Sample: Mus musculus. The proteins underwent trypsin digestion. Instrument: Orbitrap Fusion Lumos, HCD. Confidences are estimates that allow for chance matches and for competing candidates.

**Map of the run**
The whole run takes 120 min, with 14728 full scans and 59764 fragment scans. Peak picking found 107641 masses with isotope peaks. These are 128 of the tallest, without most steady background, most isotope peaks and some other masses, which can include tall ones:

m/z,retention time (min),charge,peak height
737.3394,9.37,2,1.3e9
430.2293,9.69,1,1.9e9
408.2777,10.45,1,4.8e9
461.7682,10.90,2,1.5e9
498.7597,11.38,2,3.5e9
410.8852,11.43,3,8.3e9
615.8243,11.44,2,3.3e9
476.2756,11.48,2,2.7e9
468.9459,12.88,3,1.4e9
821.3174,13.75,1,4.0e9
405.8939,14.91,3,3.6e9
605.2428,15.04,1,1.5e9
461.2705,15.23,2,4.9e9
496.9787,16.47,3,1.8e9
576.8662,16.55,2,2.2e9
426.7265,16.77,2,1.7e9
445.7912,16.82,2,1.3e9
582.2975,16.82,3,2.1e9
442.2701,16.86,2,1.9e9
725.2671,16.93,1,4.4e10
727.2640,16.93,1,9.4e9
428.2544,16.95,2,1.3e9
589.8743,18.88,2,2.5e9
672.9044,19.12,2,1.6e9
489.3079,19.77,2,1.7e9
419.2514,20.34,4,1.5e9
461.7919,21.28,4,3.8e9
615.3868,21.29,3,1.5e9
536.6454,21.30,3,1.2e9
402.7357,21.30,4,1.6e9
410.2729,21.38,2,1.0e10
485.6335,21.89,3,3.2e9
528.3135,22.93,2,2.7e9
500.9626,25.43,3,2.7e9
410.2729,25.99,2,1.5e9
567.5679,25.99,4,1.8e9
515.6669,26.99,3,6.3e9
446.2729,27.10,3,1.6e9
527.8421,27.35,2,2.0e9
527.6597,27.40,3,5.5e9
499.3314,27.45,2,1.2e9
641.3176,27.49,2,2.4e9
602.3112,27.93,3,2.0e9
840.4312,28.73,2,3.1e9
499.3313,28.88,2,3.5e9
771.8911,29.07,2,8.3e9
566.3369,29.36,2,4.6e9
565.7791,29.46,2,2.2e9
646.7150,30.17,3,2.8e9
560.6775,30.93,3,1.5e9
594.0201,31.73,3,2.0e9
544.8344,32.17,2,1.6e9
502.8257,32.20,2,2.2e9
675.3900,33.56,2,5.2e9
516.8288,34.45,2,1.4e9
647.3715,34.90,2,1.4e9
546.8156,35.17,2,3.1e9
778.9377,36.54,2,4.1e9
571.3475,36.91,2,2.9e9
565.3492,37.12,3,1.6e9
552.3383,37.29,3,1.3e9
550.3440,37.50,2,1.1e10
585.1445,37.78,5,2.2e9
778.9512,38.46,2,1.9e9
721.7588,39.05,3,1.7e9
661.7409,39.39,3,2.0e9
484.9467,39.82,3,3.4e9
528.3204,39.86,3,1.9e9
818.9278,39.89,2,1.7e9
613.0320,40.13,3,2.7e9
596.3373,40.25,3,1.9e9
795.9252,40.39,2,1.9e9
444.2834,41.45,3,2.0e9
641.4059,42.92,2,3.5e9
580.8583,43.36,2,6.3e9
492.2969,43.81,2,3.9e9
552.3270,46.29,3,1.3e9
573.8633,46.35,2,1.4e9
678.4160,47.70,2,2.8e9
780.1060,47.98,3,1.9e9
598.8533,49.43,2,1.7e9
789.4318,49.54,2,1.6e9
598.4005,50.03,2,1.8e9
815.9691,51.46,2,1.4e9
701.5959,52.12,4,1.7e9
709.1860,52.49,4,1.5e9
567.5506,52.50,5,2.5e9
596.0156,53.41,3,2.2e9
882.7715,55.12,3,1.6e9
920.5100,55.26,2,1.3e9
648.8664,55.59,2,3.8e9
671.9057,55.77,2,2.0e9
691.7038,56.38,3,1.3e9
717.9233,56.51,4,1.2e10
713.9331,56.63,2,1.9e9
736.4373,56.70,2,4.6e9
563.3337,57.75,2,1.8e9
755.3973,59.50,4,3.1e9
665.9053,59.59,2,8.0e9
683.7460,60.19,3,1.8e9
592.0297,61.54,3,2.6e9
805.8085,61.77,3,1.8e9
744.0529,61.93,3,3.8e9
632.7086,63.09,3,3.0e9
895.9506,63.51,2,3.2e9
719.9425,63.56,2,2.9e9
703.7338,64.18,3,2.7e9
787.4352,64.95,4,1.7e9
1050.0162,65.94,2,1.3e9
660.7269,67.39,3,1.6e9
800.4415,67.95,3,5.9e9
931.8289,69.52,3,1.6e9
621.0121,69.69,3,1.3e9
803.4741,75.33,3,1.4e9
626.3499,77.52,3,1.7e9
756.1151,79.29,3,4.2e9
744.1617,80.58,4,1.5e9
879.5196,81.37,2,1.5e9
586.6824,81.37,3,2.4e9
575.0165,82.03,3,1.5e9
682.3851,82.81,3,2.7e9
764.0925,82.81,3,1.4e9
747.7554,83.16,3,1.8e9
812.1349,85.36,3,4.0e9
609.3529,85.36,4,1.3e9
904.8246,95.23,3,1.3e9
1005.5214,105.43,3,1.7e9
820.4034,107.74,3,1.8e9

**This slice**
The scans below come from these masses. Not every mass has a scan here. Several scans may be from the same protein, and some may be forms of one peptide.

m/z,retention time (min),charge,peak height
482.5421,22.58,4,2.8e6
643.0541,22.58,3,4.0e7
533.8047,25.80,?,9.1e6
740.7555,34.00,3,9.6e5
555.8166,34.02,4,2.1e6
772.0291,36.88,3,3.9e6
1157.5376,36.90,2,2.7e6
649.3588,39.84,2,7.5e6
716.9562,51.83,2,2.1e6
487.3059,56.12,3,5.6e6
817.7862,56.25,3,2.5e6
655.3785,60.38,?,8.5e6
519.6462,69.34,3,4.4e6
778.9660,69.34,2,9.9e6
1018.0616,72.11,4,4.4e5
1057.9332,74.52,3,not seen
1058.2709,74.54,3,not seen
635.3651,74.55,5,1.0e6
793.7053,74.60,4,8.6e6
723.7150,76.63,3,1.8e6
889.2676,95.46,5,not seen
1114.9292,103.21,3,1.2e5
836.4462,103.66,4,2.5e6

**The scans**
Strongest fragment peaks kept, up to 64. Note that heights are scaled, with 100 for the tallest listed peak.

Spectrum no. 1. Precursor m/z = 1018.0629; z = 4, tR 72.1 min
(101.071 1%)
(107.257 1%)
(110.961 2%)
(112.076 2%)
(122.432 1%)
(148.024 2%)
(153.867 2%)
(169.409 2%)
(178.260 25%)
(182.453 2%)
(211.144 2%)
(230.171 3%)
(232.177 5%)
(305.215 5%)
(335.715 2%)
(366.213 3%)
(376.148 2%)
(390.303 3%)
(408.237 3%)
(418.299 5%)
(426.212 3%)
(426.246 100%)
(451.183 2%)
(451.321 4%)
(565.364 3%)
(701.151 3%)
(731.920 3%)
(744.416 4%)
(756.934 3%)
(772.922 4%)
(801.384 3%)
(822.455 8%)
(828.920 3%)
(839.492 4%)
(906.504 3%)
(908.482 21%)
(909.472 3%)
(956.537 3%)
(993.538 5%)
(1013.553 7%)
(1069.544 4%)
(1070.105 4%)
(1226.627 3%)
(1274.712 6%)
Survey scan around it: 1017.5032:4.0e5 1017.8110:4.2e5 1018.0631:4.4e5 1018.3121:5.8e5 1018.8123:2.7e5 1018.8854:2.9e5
Peaks accounted for:
  426.246 y4
  801.384 y7
  418.299 b1
  744.416 b7^2
  772.922 b8^2
  822.455 b9^2
  908.482 b11^2
  1013.553 b13^2
  1070.105 b14^2
  408.237 y4-H2O
  390.303 a1
  211.144 internal-PI
  376.148 internal-PYD
  305.215 tag ion
Likeliest peptide: [TMTpro]-IC[Carbamidomethyl]AENK[TMTpro]YGVGDPILTEPAIAK[TMTpro]NPYDPPGR selected as M+1
Certainty: good, 85%
Not ruled out: none close

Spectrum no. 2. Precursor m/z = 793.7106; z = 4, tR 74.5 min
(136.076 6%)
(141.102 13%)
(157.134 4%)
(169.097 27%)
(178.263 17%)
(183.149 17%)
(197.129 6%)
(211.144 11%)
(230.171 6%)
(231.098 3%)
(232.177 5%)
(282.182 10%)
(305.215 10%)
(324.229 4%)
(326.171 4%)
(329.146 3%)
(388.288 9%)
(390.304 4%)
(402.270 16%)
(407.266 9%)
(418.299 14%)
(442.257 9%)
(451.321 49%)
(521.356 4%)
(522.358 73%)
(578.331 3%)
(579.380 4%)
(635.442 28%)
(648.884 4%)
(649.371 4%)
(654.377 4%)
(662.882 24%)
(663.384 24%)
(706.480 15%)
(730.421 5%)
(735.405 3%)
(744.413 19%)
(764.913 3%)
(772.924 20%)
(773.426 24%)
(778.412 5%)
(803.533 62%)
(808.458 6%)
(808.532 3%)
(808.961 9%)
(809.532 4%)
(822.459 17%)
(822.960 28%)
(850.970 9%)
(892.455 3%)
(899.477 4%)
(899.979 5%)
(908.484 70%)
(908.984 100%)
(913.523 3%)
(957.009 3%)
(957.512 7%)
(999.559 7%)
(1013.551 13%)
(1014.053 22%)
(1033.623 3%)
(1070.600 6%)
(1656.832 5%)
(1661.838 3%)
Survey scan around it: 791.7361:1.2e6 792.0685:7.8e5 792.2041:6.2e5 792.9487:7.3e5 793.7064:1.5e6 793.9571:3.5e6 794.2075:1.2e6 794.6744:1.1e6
Peaks accounted for:
  451.321 y1
  522.358 y2
  635.442 y3
  706.480 y4
  803.533 y5
  402.270 y5^2
  1033.623 y7
  418.299 b1
  578.331 b2
  649.371 b3
  778.412 b4
  892.455 b5
  662.882 b6^2
  744.413 b7^2
  772.924 b8^2
  822.459 b9^2
  850.970 b10^2
  908.484 b11^2
  957.009 b12^2
  1013.551 b13^2
  735.405 b7-H2O^2
  899.477 b11-H2O^2
  390.304 a1
  141.102 internal-PA-CO
  169.097 internal-PA
  183.149 internal-PI-CO
  211.144 internal-PI
  231.098 internal-TE
  282.182 internal-PAI
  324.229 internal-PIL
  326.171 internal-DPI
  329.146 internal-GVGD
  136.076 immonium Y
  305.215 tag ion
  663.384 b6^2+i
  773.426 b8^2+i
  822.960 b9^2+i
  899.979 b11-H2O^2+i
  908.984 b11^2+i
  957.512 b12^2+i
  1014.053 b13^2+i
Likeliest peptide: [TMTpro]-IC[Carbamidomethyl]AENK[TMTpro]YGVGDPILTEPAIAK[TMTpro]
Certainty: good, 90%
Not ruled out: none close

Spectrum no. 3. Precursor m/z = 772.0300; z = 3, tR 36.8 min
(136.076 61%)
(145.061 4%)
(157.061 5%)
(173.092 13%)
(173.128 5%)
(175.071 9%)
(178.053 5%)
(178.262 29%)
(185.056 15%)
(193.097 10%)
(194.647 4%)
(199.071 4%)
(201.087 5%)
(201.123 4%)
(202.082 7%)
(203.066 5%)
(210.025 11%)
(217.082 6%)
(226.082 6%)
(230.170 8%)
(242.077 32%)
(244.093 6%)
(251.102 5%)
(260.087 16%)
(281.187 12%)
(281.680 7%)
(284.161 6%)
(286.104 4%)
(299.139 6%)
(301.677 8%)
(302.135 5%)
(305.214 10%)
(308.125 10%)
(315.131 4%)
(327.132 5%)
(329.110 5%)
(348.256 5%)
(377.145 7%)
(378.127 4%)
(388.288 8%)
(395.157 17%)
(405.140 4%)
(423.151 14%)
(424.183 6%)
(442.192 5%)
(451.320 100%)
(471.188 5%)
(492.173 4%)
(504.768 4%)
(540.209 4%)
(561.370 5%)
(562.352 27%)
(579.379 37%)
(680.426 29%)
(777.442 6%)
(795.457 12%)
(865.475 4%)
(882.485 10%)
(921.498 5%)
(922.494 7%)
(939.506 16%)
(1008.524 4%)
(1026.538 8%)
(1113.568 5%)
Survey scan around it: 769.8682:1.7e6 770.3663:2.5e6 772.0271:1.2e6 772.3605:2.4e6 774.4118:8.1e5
Peaks accounted for:
  451.320 y1
  579.379 y2
  680.426 y3
  795.457 y4
  882.485 y5
  939.506 y6
  1026.538 y7
  1113.568 y8
  203.066 b2
  260.087 b3
  423.151 b4
  561.370 y2-H2O
  562.352 y2-NH3
  281.680 y2-NH3^2
  777.442 y4-H2O
  921.498 y6-H2O
  1008.524 y7-H2O
  504.768 y7-H2O^2
  185.056 b2-H2O
  242.077 b3-H2O
  405.140 b4-H2O
  175.071 a2
  395.157 a4
  145.061 internal-SG
  173.092 internal-TA
  173.128 internal-SL-CO
  199.071 internal-DT-H2O
  201.087 internal-AE
  201.123 internal-SL
  202.082 internal-NS
  217.082 internal-DT
  226.082 internal-EN-H2O
  244.093 internal-EN
  251.102 internal-YS
  299.139 internal-YY-CO
  302.135 internal-TAE
  308.125 internal-SGY
  315.131 internal-AEN
  327.132 internal-YY
  471.188 internal-SGYY
  136.076 immonium Y
  305.214 tag ion
Likeliest peptide: DSGYYSLTAENSSGSDTQK[TMTpro]
Certainty: firm, 99%
Not ruled out: none close

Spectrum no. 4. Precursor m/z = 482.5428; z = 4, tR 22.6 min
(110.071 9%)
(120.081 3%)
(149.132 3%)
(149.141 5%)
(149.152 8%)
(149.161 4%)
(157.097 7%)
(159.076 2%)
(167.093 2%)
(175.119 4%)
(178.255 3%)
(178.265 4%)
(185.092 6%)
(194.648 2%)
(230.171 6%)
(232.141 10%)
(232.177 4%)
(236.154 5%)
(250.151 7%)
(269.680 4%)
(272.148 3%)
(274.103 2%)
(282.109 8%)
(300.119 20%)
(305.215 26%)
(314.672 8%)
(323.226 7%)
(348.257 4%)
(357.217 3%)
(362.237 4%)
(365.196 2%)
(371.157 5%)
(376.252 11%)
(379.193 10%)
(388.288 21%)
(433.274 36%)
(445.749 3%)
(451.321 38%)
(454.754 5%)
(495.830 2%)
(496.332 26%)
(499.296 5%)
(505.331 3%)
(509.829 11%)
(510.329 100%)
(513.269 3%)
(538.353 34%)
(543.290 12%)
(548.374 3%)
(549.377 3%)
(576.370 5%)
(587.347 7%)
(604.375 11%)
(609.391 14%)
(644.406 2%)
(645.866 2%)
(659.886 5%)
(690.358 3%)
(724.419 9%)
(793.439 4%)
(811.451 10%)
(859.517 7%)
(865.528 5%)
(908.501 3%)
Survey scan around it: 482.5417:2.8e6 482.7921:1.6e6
Peaks accounted for:
  451.321 y1
  538.353 y2
  269.680 y2^2
  609.391 y3
  724.419 y4
  811.451 y5
  908.501 y6
  454.754 y6^2
  376.252 b1
  433.274 b2
  587.347 b4
  510.329 b5^2
  659.886 b8^2
  793.439 y5-H2O
  445.749 y6-H2O^2
  348.257 a1
  157.097 internal-PS-CO
  159.076 internal-AS
  185.092 internal-PS
  274.103 internal-SDA
  282.109 internal-PSD-H2O
  300.119 internal-PSD
  371.157 internal-PSDA
  644.406 internal-GPGK[TMTpro]
  305.215 tag ion
Likeliest peptide: [TMTpro]-AGPGK[TMTpro]PSDASK[TMTpro]
Certainty: firm, 99%
Not ruled out: none close

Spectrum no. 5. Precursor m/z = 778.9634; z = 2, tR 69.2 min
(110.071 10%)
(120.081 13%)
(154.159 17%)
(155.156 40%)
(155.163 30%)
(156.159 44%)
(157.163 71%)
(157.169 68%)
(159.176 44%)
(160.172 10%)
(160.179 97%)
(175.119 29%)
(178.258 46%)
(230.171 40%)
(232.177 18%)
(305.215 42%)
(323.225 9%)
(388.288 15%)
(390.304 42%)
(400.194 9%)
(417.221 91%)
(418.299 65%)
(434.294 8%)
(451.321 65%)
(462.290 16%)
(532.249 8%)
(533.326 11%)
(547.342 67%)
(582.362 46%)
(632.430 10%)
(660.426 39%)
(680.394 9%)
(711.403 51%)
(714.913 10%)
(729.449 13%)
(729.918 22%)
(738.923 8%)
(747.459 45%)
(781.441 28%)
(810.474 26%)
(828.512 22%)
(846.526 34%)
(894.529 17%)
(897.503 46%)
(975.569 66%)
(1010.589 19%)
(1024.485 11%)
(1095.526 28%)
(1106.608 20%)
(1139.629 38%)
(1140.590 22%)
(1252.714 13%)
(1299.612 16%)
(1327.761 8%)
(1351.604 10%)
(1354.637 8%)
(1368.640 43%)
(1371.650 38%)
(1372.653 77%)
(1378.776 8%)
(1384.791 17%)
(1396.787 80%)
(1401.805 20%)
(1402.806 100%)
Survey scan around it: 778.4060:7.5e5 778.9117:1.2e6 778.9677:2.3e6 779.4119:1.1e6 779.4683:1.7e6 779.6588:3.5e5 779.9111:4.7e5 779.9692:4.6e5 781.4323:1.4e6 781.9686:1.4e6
Peaks accounted for:
  451.321 y1
  582.362 y2
  711.403 y3
  810.474 y4
  897.503 y5
  1010.589 y6
  1139.629 y7
  418.299 b1
  547.342 b2
  660.426 b3
  747.459 b4
  846.526 b5
  975.569 b6
  1106.608 b7
  434.294 y1-NH3
  729.449 b4-H2O
  828.512 b5-H2O
  390.304 a1
  632.430 a3
  305.215 tag ion
Likeliest peptide: [TMTpro]-IELSVEMK[TMTpro]
Certainty: firm, 99%
Not ruled out: none close

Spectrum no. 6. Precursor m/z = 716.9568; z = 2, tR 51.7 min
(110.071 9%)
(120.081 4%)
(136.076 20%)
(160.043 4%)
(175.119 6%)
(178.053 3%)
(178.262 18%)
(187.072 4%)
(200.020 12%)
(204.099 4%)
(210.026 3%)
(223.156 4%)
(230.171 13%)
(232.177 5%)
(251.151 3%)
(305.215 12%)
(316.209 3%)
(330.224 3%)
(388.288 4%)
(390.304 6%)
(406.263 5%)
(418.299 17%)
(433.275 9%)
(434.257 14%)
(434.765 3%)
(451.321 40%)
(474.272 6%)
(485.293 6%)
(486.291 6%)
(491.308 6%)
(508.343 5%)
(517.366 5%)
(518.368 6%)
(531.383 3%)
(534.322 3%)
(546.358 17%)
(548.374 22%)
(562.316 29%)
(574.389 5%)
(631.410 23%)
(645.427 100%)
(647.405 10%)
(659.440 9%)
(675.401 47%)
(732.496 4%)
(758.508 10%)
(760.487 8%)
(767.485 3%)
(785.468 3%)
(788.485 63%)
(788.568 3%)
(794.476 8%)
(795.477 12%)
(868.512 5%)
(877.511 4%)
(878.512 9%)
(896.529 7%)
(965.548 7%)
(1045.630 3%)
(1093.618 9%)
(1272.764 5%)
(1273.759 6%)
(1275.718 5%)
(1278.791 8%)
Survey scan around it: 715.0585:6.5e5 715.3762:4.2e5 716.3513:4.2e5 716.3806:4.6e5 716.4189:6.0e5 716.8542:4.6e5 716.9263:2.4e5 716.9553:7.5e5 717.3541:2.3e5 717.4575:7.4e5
Peaks accounted for:
  451.321 y1
  548.374 y2
  645.427 y3
  758.508 y4
  434.257 b1
  562.316 b2
  675.401 b3
  788.485 b4
  868.512 b5-NH3
  406.263 a1
  534.322 a2
  647.405 a3
  760.487 a4
  305.215 tag ion
Likeliest peptide: [TMTpro]-EQLLPPK[TMTpro]
Certainty: firm, 98%
Not ruled out: none close

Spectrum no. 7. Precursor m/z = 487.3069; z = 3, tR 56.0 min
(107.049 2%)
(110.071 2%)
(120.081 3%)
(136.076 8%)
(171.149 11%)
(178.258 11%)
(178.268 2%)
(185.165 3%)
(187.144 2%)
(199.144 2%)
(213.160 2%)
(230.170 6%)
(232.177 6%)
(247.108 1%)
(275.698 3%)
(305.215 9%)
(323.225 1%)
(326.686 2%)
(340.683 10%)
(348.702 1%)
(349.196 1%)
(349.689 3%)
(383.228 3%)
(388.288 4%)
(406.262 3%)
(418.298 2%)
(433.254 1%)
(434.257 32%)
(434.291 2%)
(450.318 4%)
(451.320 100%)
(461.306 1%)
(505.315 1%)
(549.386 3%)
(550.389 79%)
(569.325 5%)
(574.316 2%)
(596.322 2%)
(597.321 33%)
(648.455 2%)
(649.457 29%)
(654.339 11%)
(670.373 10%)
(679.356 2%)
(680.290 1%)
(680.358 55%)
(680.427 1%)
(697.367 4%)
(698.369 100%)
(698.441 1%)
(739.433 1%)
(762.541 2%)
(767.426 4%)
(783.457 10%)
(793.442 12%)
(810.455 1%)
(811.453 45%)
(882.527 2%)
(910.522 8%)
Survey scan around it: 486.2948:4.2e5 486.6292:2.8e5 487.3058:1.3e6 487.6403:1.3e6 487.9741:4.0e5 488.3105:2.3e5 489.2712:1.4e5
Peaks accounted for:
  451.320 y1
  550.389 y2
  275.698 y2^2
  649.457 y3
  762.541 y4
  434.257 b1
  597.321 b2
  698.369 b3
  811.453 b4
  910.522 b5
  434.291 y1-NH3
  505.315 y6-NH3^2
  680.358 b3-H2O
  793.442 b4-H2O
  406.262 a1
  569.325 a2
  670.373 a3
  783.457 a4
  882.527 a5
  171.149 internal-VV-CO
  185.165 internal-IV-CO
  199.144 internal-VV
  213.160 internal-IV
  136.076 immonium Y
  305.215 tag ion
Likeliest peptide: [TMTpro]-EYTIVVK[TMTpro]
Certainty: tentative, 50%
Not ruled out: [TMTpro]-EYTLVVK[TMTpro] [tentative, 50%]
Mass alone cannot separate the I and L versions.

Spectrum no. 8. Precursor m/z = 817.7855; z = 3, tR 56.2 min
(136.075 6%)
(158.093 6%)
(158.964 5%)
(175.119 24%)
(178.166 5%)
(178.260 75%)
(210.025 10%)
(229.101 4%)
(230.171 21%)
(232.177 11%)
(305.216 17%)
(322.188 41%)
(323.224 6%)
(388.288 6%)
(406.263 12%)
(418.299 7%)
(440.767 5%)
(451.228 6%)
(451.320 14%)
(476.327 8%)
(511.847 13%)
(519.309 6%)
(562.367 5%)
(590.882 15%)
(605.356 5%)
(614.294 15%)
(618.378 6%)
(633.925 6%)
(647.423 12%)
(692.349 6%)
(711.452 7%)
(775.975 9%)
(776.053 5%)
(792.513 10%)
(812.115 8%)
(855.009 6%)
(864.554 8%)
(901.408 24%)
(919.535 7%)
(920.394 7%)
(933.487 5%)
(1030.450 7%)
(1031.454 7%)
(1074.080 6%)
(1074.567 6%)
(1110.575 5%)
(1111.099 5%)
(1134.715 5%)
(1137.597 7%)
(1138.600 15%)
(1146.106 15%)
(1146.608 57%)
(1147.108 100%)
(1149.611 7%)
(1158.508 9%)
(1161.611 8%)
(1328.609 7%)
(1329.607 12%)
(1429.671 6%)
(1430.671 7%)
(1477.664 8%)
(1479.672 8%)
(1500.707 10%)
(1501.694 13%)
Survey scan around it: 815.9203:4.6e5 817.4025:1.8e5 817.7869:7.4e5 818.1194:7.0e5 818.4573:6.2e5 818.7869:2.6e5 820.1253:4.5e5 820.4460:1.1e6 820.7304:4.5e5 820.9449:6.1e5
Peaks accounted for:
  175.119 y1
  322.188 y2
  451.228 y3
  614.294 y4
  901.408 y7
  1030.450 y8
  1158.508 y9
  1328.609 y11
  1429.671 y12
  1500.707 y13
  406.263 b1
  476.327 b3^2
  511.847 b4^2
  562.367 b5^2
  590.882 b6^2
  647.423 b7^2
  711.452 b8^2
  775.975 b9^2
  855.009 b11^2
  919.535 b12^2
  158.093 y1-NH3
  812.115 precursor-NH3^3
  136.075 immonium Y
  305.216 tag ion
  1031.454 y8+i
  1430.671 y12+i
Likeliest peptide: [TMTpro]-TLK[TMTpro]ATGLQEGTEYEFR
Certainty: firm, 99%
Not ruled out: none close

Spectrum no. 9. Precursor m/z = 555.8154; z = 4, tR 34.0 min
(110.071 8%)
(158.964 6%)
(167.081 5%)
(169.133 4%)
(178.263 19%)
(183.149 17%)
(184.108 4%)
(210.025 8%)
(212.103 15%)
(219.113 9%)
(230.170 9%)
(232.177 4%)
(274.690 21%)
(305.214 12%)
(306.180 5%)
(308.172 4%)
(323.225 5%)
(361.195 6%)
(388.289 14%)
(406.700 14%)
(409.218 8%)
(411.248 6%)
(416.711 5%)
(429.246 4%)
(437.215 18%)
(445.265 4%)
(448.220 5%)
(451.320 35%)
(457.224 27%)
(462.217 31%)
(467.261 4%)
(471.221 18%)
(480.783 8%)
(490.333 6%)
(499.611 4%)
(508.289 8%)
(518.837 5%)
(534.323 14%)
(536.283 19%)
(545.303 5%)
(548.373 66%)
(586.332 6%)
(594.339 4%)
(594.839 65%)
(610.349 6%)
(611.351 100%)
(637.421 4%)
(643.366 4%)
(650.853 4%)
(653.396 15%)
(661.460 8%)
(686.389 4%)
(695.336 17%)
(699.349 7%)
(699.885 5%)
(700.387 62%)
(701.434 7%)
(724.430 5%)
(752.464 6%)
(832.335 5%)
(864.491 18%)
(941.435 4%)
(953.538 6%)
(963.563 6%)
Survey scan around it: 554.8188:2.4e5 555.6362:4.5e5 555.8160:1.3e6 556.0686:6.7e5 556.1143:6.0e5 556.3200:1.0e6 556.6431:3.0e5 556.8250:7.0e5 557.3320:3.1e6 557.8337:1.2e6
Peaks accounted for:
  451.320 y1
  611.351 y2
  306.180 y2^2
  724.430 y3
  411.248 y4^2
  437.215 b4
  219.113 b4^2
  536.283 b5
  699.349 b6
  594.839 b8^2
  643.366 b9^2
  429.246 b9^3
  700.387 b10^2
  467.261 b10^3
  499.611 b11^3
  586.332 b8-NH3^2
  409.218 a4
  508.289 a5
  184.108 internal-PN-CO
  212.103 internal-PN
  308.172 internal-AHV
  490.333 internal-GK[TMTpro]
  653.396 internal-YGK[TMTpro]
  752.464 internal-VYGK[TMTpro]
  110.071 immonium H
  305.214 tag ion
Likeliest peptide: VEAHVYGK[TMTpro]PNPIC[Carbamidomethyl]K[TMTpro]
Certainty: firm, 99%
Not ruled out: none close

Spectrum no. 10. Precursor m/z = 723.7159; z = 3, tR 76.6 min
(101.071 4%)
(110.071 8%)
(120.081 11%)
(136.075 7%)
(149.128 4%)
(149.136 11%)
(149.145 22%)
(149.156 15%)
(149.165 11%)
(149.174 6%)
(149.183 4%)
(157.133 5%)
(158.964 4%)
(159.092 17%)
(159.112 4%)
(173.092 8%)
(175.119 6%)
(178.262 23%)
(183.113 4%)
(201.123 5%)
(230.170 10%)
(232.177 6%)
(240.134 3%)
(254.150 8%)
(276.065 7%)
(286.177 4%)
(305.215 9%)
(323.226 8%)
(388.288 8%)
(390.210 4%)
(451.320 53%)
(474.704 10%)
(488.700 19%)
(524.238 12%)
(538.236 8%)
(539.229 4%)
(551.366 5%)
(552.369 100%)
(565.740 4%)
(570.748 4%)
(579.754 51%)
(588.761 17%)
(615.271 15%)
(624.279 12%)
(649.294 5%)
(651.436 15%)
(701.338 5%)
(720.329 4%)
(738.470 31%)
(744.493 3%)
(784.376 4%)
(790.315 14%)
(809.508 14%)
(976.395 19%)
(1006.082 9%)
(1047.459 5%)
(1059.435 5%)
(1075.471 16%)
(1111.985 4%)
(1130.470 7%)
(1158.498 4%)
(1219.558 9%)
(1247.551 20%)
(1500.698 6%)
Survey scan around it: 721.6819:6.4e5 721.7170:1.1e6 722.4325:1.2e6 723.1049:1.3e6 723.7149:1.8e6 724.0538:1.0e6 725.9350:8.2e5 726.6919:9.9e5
Peaks accounted for:
  451.320 y1
  552.369 y2
  651.436 y3
  738.470 y4
  809.508 y5
  276.065 b2
  790.315 b7
  976.395 b8
  488.700 b8^2
  1075.471 b9
  538.236 b9^2
  588.761 b10^2
  1247.551 b11
  624.279 b11^2
  1158.498 b10-H2O
  579.754 b10-H2O^2
  615.271 b11-H2O^2
  1500.698 b14-H2O
  1219.558 a11
  173.092 internal-TA
  183.113 internal-VT-H2O
  201.123 internal-VT
  286.177 internal-TAL
  159.092 immonium W
  305.215 tag ion
Likeliest peptide: C[Carbamidomethyl]DVSRGDWVTALASVTK[TMTpro]
Certainty: firm, 99%
Not ruled out: none close

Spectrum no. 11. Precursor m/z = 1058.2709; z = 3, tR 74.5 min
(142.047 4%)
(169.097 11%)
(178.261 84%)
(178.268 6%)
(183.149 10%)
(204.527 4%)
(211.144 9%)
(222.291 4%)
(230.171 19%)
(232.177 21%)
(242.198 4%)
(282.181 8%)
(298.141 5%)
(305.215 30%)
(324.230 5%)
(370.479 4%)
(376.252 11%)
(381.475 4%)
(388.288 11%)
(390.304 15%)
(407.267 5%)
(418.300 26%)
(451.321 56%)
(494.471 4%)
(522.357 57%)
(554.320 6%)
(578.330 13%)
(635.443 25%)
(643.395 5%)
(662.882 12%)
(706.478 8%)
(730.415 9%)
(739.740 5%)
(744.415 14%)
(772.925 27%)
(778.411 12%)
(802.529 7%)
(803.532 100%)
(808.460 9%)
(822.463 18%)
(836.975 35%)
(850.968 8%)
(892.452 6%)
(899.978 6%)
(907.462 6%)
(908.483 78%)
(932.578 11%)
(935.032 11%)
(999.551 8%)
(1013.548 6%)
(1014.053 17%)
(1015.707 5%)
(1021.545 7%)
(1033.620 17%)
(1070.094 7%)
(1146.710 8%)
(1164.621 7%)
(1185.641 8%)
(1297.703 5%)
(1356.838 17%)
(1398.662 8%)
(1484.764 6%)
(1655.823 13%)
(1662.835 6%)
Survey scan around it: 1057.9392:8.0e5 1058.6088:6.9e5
Peaks accounted for:
  451.321 y1
  522.357 y2
  635.443 y3
  706.478 y4
  803.532 y5
  932.578 y6
  1033.620 y7
  1146.710 y8
  1356.838 y10
  418.300 b1
  578.330 b2
  778.411 b4
  892.452 b5
  662.882 b6^2
  744.415 b7^2
  772.925 b8^2
  822.463 b9^2
  850.968 b10^2
  908.483 b11^2
  1013.548 b13^2
  1070.094 b14^2
  899.978 b11-NH3^2
  390.304 a1
  169.097 internal-PA
  183.149 internal-PI-CO
  211.144 internal-PI
  282.181 internal-PAI
  298.141 internal-EPA
  324.230 internal-PIL
  554.320 internal-PILTE
  305.215 tag ion
  1014.053 b13^2+i
Likeliest peptide: [TMTpro]-IC[Carbamidomethyl]AENK[TMTpro]YGVGDPILTEPAIAK[TMTpro] selected as M+1
Certainty: firm, 99%
Not ruled out: none close

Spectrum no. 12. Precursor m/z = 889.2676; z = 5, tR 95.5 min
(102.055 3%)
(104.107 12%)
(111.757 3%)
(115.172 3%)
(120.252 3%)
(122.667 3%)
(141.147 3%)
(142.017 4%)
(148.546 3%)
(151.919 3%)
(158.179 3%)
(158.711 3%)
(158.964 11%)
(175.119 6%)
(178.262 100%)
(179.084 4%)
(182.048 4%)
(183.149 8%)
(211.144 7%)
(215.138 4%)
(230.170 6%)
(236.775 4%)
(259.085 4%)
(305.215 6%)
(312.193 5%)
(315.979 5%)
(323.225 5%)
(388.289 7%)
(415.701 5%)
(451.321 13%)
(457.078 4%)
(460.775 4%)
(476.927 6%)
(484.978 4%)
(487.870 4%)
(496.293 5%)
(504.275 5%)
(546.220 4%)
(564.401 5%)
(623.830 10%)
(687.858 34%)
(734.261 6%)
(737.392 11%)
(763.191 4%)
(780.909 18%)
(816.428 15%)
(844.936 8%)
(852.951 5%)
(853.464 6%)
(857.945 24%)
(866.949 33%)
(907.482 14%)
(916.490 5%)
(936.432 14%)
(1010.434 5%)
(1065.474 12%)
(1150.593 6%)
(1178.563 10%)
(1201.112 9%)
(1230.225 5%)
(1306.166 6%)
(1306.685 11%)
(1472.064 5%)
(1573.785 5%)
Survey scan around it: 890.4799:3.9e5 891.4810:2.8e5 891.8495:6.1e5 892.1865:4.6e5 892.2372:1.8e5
Peaks accounted for:
  175.119 y1
  936.432 y7
  1065.474 y8
  1178.563 y9
  1150.593 y16^2
  1201.112 y17^2
  623.830 b8^2
  687.858 b9^2
  737.392 b10^2
  780.909 b11^2
  816.428 b12^2
  866.949 b13^2
  916.490 b14^2
  853.464 y11-H2O^2
  857.945 b13-H2O^2
  907.482 b14-H2O^2
  183.149 internal-PI-CO
  211.144 internal-PI
  215.138 internal-IT
  312.193 internal-PIT
  102.055 immonium E
  305.215 tag ion
Likeliest peptide: [TMTpro]-ETSRPNWAQVSATVPITSC[Carbamidomethyl]TVEK[TMTpro]LIEGHEYQFR
Certainty: good, 90%
Not ruled out: none close

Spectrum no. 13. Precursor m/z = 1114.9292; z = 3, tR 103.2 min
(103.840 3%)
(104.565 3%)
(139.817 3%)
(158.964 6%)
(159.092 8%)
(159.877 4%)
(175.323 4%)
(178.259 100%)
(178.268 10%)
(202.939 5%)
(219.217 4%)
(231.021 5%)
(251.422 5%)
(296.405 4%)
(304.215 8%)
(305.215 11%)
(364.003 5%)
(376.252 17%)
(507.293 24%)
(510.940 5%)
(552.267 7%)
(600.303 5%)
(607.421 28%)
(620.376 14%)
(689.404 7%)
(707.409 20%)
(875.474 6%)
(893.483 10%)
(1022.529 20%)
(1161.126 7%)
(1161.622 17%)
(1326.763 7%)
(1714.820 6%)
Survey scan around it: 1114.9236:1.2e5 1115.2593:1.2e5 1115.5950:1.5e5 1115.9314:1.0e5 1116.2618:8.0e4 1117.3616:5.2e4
Peaks accounted for:
  607.421 y2
  304.215 y2^2
  1326.763 y8
  1161.126 y18^2
  376.252 b1
  507.293 b2
  620.376 b3
  707.409 b4
  893.483 b5
  1022.529 b6
  689.404 b4-H2O
  875.474 b5-H2O
  552.267 internal-PPLED
  159.092 immonium W
  305.215 tag ion
  1161.622 y18^2+i
Likeliest peptide: [TMTpro]-AMLSWEPPLEDGGSEITNYIIDK[TMTpro]R
Certainty: good, 90%
Not ruled out: none close

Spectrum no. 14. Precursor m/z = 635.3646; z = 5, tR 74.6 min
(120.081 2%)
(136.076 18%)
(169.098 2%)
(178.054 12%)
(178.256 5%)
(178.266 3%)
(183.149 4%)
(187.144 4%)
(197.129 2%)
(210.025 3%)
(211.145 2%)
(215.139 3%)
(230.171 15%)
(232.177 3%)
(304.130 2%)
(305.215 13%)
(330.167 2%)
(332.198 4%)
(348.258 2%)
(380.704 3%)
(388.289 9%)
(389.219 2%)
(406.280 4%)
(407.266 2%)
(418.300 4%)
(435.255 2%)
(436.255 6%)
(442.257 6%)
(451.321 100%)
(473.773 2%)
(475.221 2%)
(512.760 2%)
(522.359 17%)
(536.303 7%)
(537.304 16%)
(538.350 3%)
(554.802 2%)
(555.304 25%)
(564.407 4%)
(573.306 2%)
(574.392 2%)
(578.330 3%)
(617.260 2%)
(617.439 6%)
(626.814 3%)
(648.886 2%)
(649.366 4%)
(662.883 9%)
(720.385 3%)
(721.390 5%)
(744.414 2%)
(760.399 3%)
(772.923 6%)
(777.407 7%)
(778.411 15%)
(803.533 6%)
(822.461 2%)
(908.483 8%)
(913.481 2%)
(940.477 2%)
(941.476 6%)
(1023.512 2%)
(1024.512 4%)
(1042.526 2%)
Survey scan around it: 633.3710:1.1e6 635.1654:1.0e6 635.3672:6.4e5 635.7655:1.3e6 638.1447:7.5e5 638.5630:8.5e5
Peaks accounted for:
  451.321 y1
  522.359 y2
  803.533 y5
  418.300 b1
  578.330 b2
  649.366 b3
  778.411 b4
  662.883 b6^2
  744.414 b7^2
  772.923 b8^2
  822.461 b9^2
  908.483 b11^2
  760.399 b4-H2O
  169.098 internal-PA
  183.149 internal-PI-CO
  187.144 internal-LT-CO
  197.129 internal-LT-H2O
  211.145 internal-PI
  215.139 internal-LT
  136.076 immonium Y
  305.215 tag ion
Likeliest peptide: [TMTpro]-IC[Carbamidomethyl]AENK[TMTpro]YGVGDPILTEPAIAK[TMTpro] selected as M+1
Certainty: firm, 99%
Not ruled out: none close

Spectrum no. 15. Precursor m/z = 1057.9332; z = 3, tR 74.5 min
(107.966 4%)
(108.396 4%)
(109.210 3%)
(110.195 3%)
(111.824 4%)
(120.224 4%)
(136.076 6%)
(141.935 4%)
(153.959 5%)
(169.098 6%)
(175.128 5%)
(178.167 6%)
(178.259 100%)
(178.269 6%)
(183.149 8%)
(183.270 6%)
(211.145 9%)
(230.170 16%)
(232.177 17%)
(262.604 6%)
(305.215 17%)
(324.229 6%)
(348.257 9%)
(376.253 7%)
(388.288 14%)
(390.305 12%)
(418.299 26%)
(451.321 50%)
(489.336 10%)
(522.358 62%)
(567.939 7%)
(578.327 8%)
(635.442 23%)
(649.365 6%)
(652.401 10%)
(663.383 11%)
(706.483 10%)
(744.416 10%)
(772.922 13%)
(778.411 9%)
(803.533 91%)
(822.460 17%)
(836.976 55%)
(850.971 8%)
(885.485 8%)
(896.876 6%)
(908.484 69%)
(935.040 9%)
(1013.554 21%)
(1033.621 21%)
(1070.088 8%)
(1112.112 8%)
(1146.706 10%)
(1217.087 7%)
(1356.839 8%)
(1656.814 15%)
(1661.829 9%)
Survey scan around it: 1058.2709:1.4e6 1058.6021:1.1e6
The same neutral mass as scan 2, at another charge and at about the same time. Recurring here: that scan's b11^2, b13^2, y1, y2, y3, y4, y5 and y7.
Peaks accounted for:
  451.321 y1
  522.358 y2
  635.442 y3
  706.483 y4
  803.533 y5
  1033.621 y7
  1146.706 y8
  1356.839 y10
  418.299 b1
  578.327 b2
  649.365 b3
  778.411 b4
  744.416 b7^2
  772.922 b8^2
  822.460 b9^2
  850.971 b10^2
  908.484 b11^2
  1013.554 b13^2
  1070.088 b14^2
  1112.112 b15-NH3^2
  390.305 a1
  169.098 internal-PA
  183.149 internal-PI-CO
  211.145 internal-PI
  324.229 internal-PIL
  136.076 immonium Y
  305.215 tag ion
Likeliest peptide: [TMTpro]-IC[Carbamidomethyl]AENK[TMTpro]YGVGDPILTEPAIAK[TMTpro]
Certainty: firm, 99%
Not ruled out: none close

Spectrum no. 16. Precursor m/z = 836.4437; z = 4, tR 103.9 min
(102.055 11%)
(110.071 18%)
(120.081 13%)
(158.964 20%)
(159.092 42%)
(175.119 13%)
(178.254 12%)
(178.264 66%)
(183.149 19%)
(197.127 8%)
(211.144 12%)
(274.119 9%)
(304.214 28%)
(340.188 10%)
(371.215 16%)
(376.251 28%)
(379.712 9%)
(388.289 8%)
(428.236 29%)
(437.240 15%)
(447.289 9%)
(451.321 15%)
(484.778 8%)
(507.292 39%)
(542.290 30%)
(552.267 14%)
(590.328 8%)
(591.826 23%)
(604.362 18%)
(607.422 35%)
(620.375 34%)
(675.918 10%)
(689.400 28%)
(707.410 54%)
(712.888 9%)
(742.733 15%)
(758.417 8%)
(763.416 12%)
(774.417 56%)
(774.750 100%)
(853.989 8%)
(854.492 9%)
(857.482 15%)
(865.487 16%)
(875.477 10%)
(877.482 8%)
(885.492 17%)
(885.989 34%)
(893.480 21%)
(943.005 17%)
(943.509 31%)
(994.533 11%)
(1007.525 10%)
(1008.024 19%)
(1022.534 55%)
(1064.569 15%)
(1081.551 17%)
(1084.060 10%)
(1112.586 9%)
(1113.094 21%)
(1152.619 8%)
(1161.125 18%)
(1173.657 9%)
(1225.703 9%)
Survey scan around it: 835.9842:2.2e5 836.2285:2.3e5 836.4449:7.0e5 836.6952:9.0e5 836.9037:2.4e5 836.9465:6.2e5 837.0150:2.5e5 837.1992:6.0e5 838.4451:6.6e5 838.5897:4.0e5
The same neutral mass as scan 13, in a different charge state. Shared peaks include that scan's b2, b3, b4, b5, b6, y2, y2^2 and y18^2.
Peaks accounted for:
  175.119 y1
  607.422 y2
  304.214 y2^2
  885.492 y13^2
  943.005 y14^2
  1007.525 y15^2
  1112.586 y17^2
  1161.125 y18^2
  774.417 y18^3
  376.251 b1
  507.292 b2
  620.375 b3
  707.410 b4
  893.480 b5
  1022.534 b6
  604.362 y7-H2O^2
  1152.619 y18-NH3^2
  689.400 b4-H2O
  875.477 b5-H2O
  994.533 a6
  183.149 internal-PL-CO
  211.144 internal-PL
  274.119 internal-SW
  340.188 internal-PLE
  437.240 internal-EPPL
  552.267 internal-PPLED
  102.055 immonium E
  159.092 immonium W
  774.750 y18^3+i
  885.989 y13^2+i
  943.509 y14^2+i
  1008.024 y15^2+i
  1113.094 y17^2+i
Likeliest peptide: [TMTpro]-AMLSWEPPLEDGGSEITNYIIDK[TMTpro]R
Certainty: firm, 99%
Not ruled out: none close

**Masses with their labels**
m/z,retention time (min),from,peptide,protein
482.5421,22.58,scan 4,[TMTpro]-AGPGK[TMTpro]PSDASK[TMTpro],Ttn
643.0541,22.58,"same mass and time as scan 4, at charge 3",[TMTpro]-AGPGK[TMTpro]PSDASK[TMTpro],Ttn
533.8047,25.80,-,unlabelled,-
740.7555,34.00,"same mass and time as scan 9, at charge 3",VEAHVYGK[TMTpro]PNPIC[Carbamidomethyl]K[TMTpro],Ttn
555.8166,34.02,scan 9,VEAHVYGK[TMTpro]PNPIC[Carbamidomethyl]K[TMTpro],Ttn
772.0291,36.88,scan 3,DSGYYSLTAENSSGSDTQK[TMTpro],Ttn
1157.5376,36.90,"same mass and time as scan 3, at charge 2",DSGYYSLTAENSSGSDTQK[TMTpro],Ttn
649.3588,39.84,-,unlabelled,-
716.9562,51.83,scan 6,[TMTpro]-EQLLPPK[TMTpro],Ttn
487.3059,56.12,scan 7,[TMTpro]-EYTIVVK[TMTpro] (I or L uncertain),Ttn (or a close relative)
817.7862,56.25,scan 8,[TMTpro]-TLK[TMTpro]ATGLQEGTEYEFR,Ttn
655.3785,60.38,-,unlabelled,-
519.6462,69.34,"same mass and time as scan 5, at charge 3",[TMTpro]-IELSVEMK[TMTpro],Ttn
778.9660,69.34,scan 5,[TMTpro]-IELSVEMK[TMTpro],Ttn
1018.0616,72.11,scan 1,[TMTpro]-IC[Carbamidomethyl]AENK[TMTpro]YGVGDPILTEPAIAK[TMTpro]NPYDPPGR selected as M+1,Ttn
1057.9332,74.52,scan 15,[TMTpro]-IC[Carbamidomethyl]AENK[TMTpro]YGVGDPILTEPAIAK[TMTpro],Ttn
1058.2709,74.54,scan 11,[TMTpro]-IC[Carbamidomethyl]AENK[TMTpro]YGVGDPILTEPAIAK[TMTpro] selected as M+1,Ttn
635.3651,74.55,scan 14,[TMTpro]-IC[Carbamidomethyl]AENK[TMTpro]YGVGDPILTEPAIAK[TMTpro] selected as M+1,Ttn
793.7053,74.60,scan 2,[TMTpro]-IC[Carbamidomethyl]AENK[TMTpro]YGVGDPILTEPAIAK[TMTpro],Ttn
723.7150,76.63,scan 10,C[Carbamidomethyl]DVSRGDWVTALASVTK[TMTpro],Ttn
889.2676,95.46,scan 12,[TMTpro]-ETSRPNWAQVSATVPITSC[Carbamidomethyl]TVEK[TMTpro]LIEGHEYQFR,Ttn
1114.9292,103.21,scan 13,[TMTpro]-AMLSWEPPLEDGGSEITNYIIDK[TMTpro]R,Ttn
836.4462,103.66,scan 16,[TMTpro]-AMLSWEPPLEDGGSEITNYIIDK[TMTpro]R,Ttn

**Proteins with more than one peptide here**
- Scans 1, 2, 3, 4, 5, 6, 7, 8, 9, 10, 11, 12, 13, 14, 15 and 16: 12 peptides of Titin (Ttn, A2ASS6). These scans cover residues 20684-20690, 20707-20720, 20754-20772, 20821-20837, 21084-21091, 21194-21279, 21335-21350, 21357-21367 and 21565-21571 of its 35213 residues. 1 of the peptides could also come from a close relative.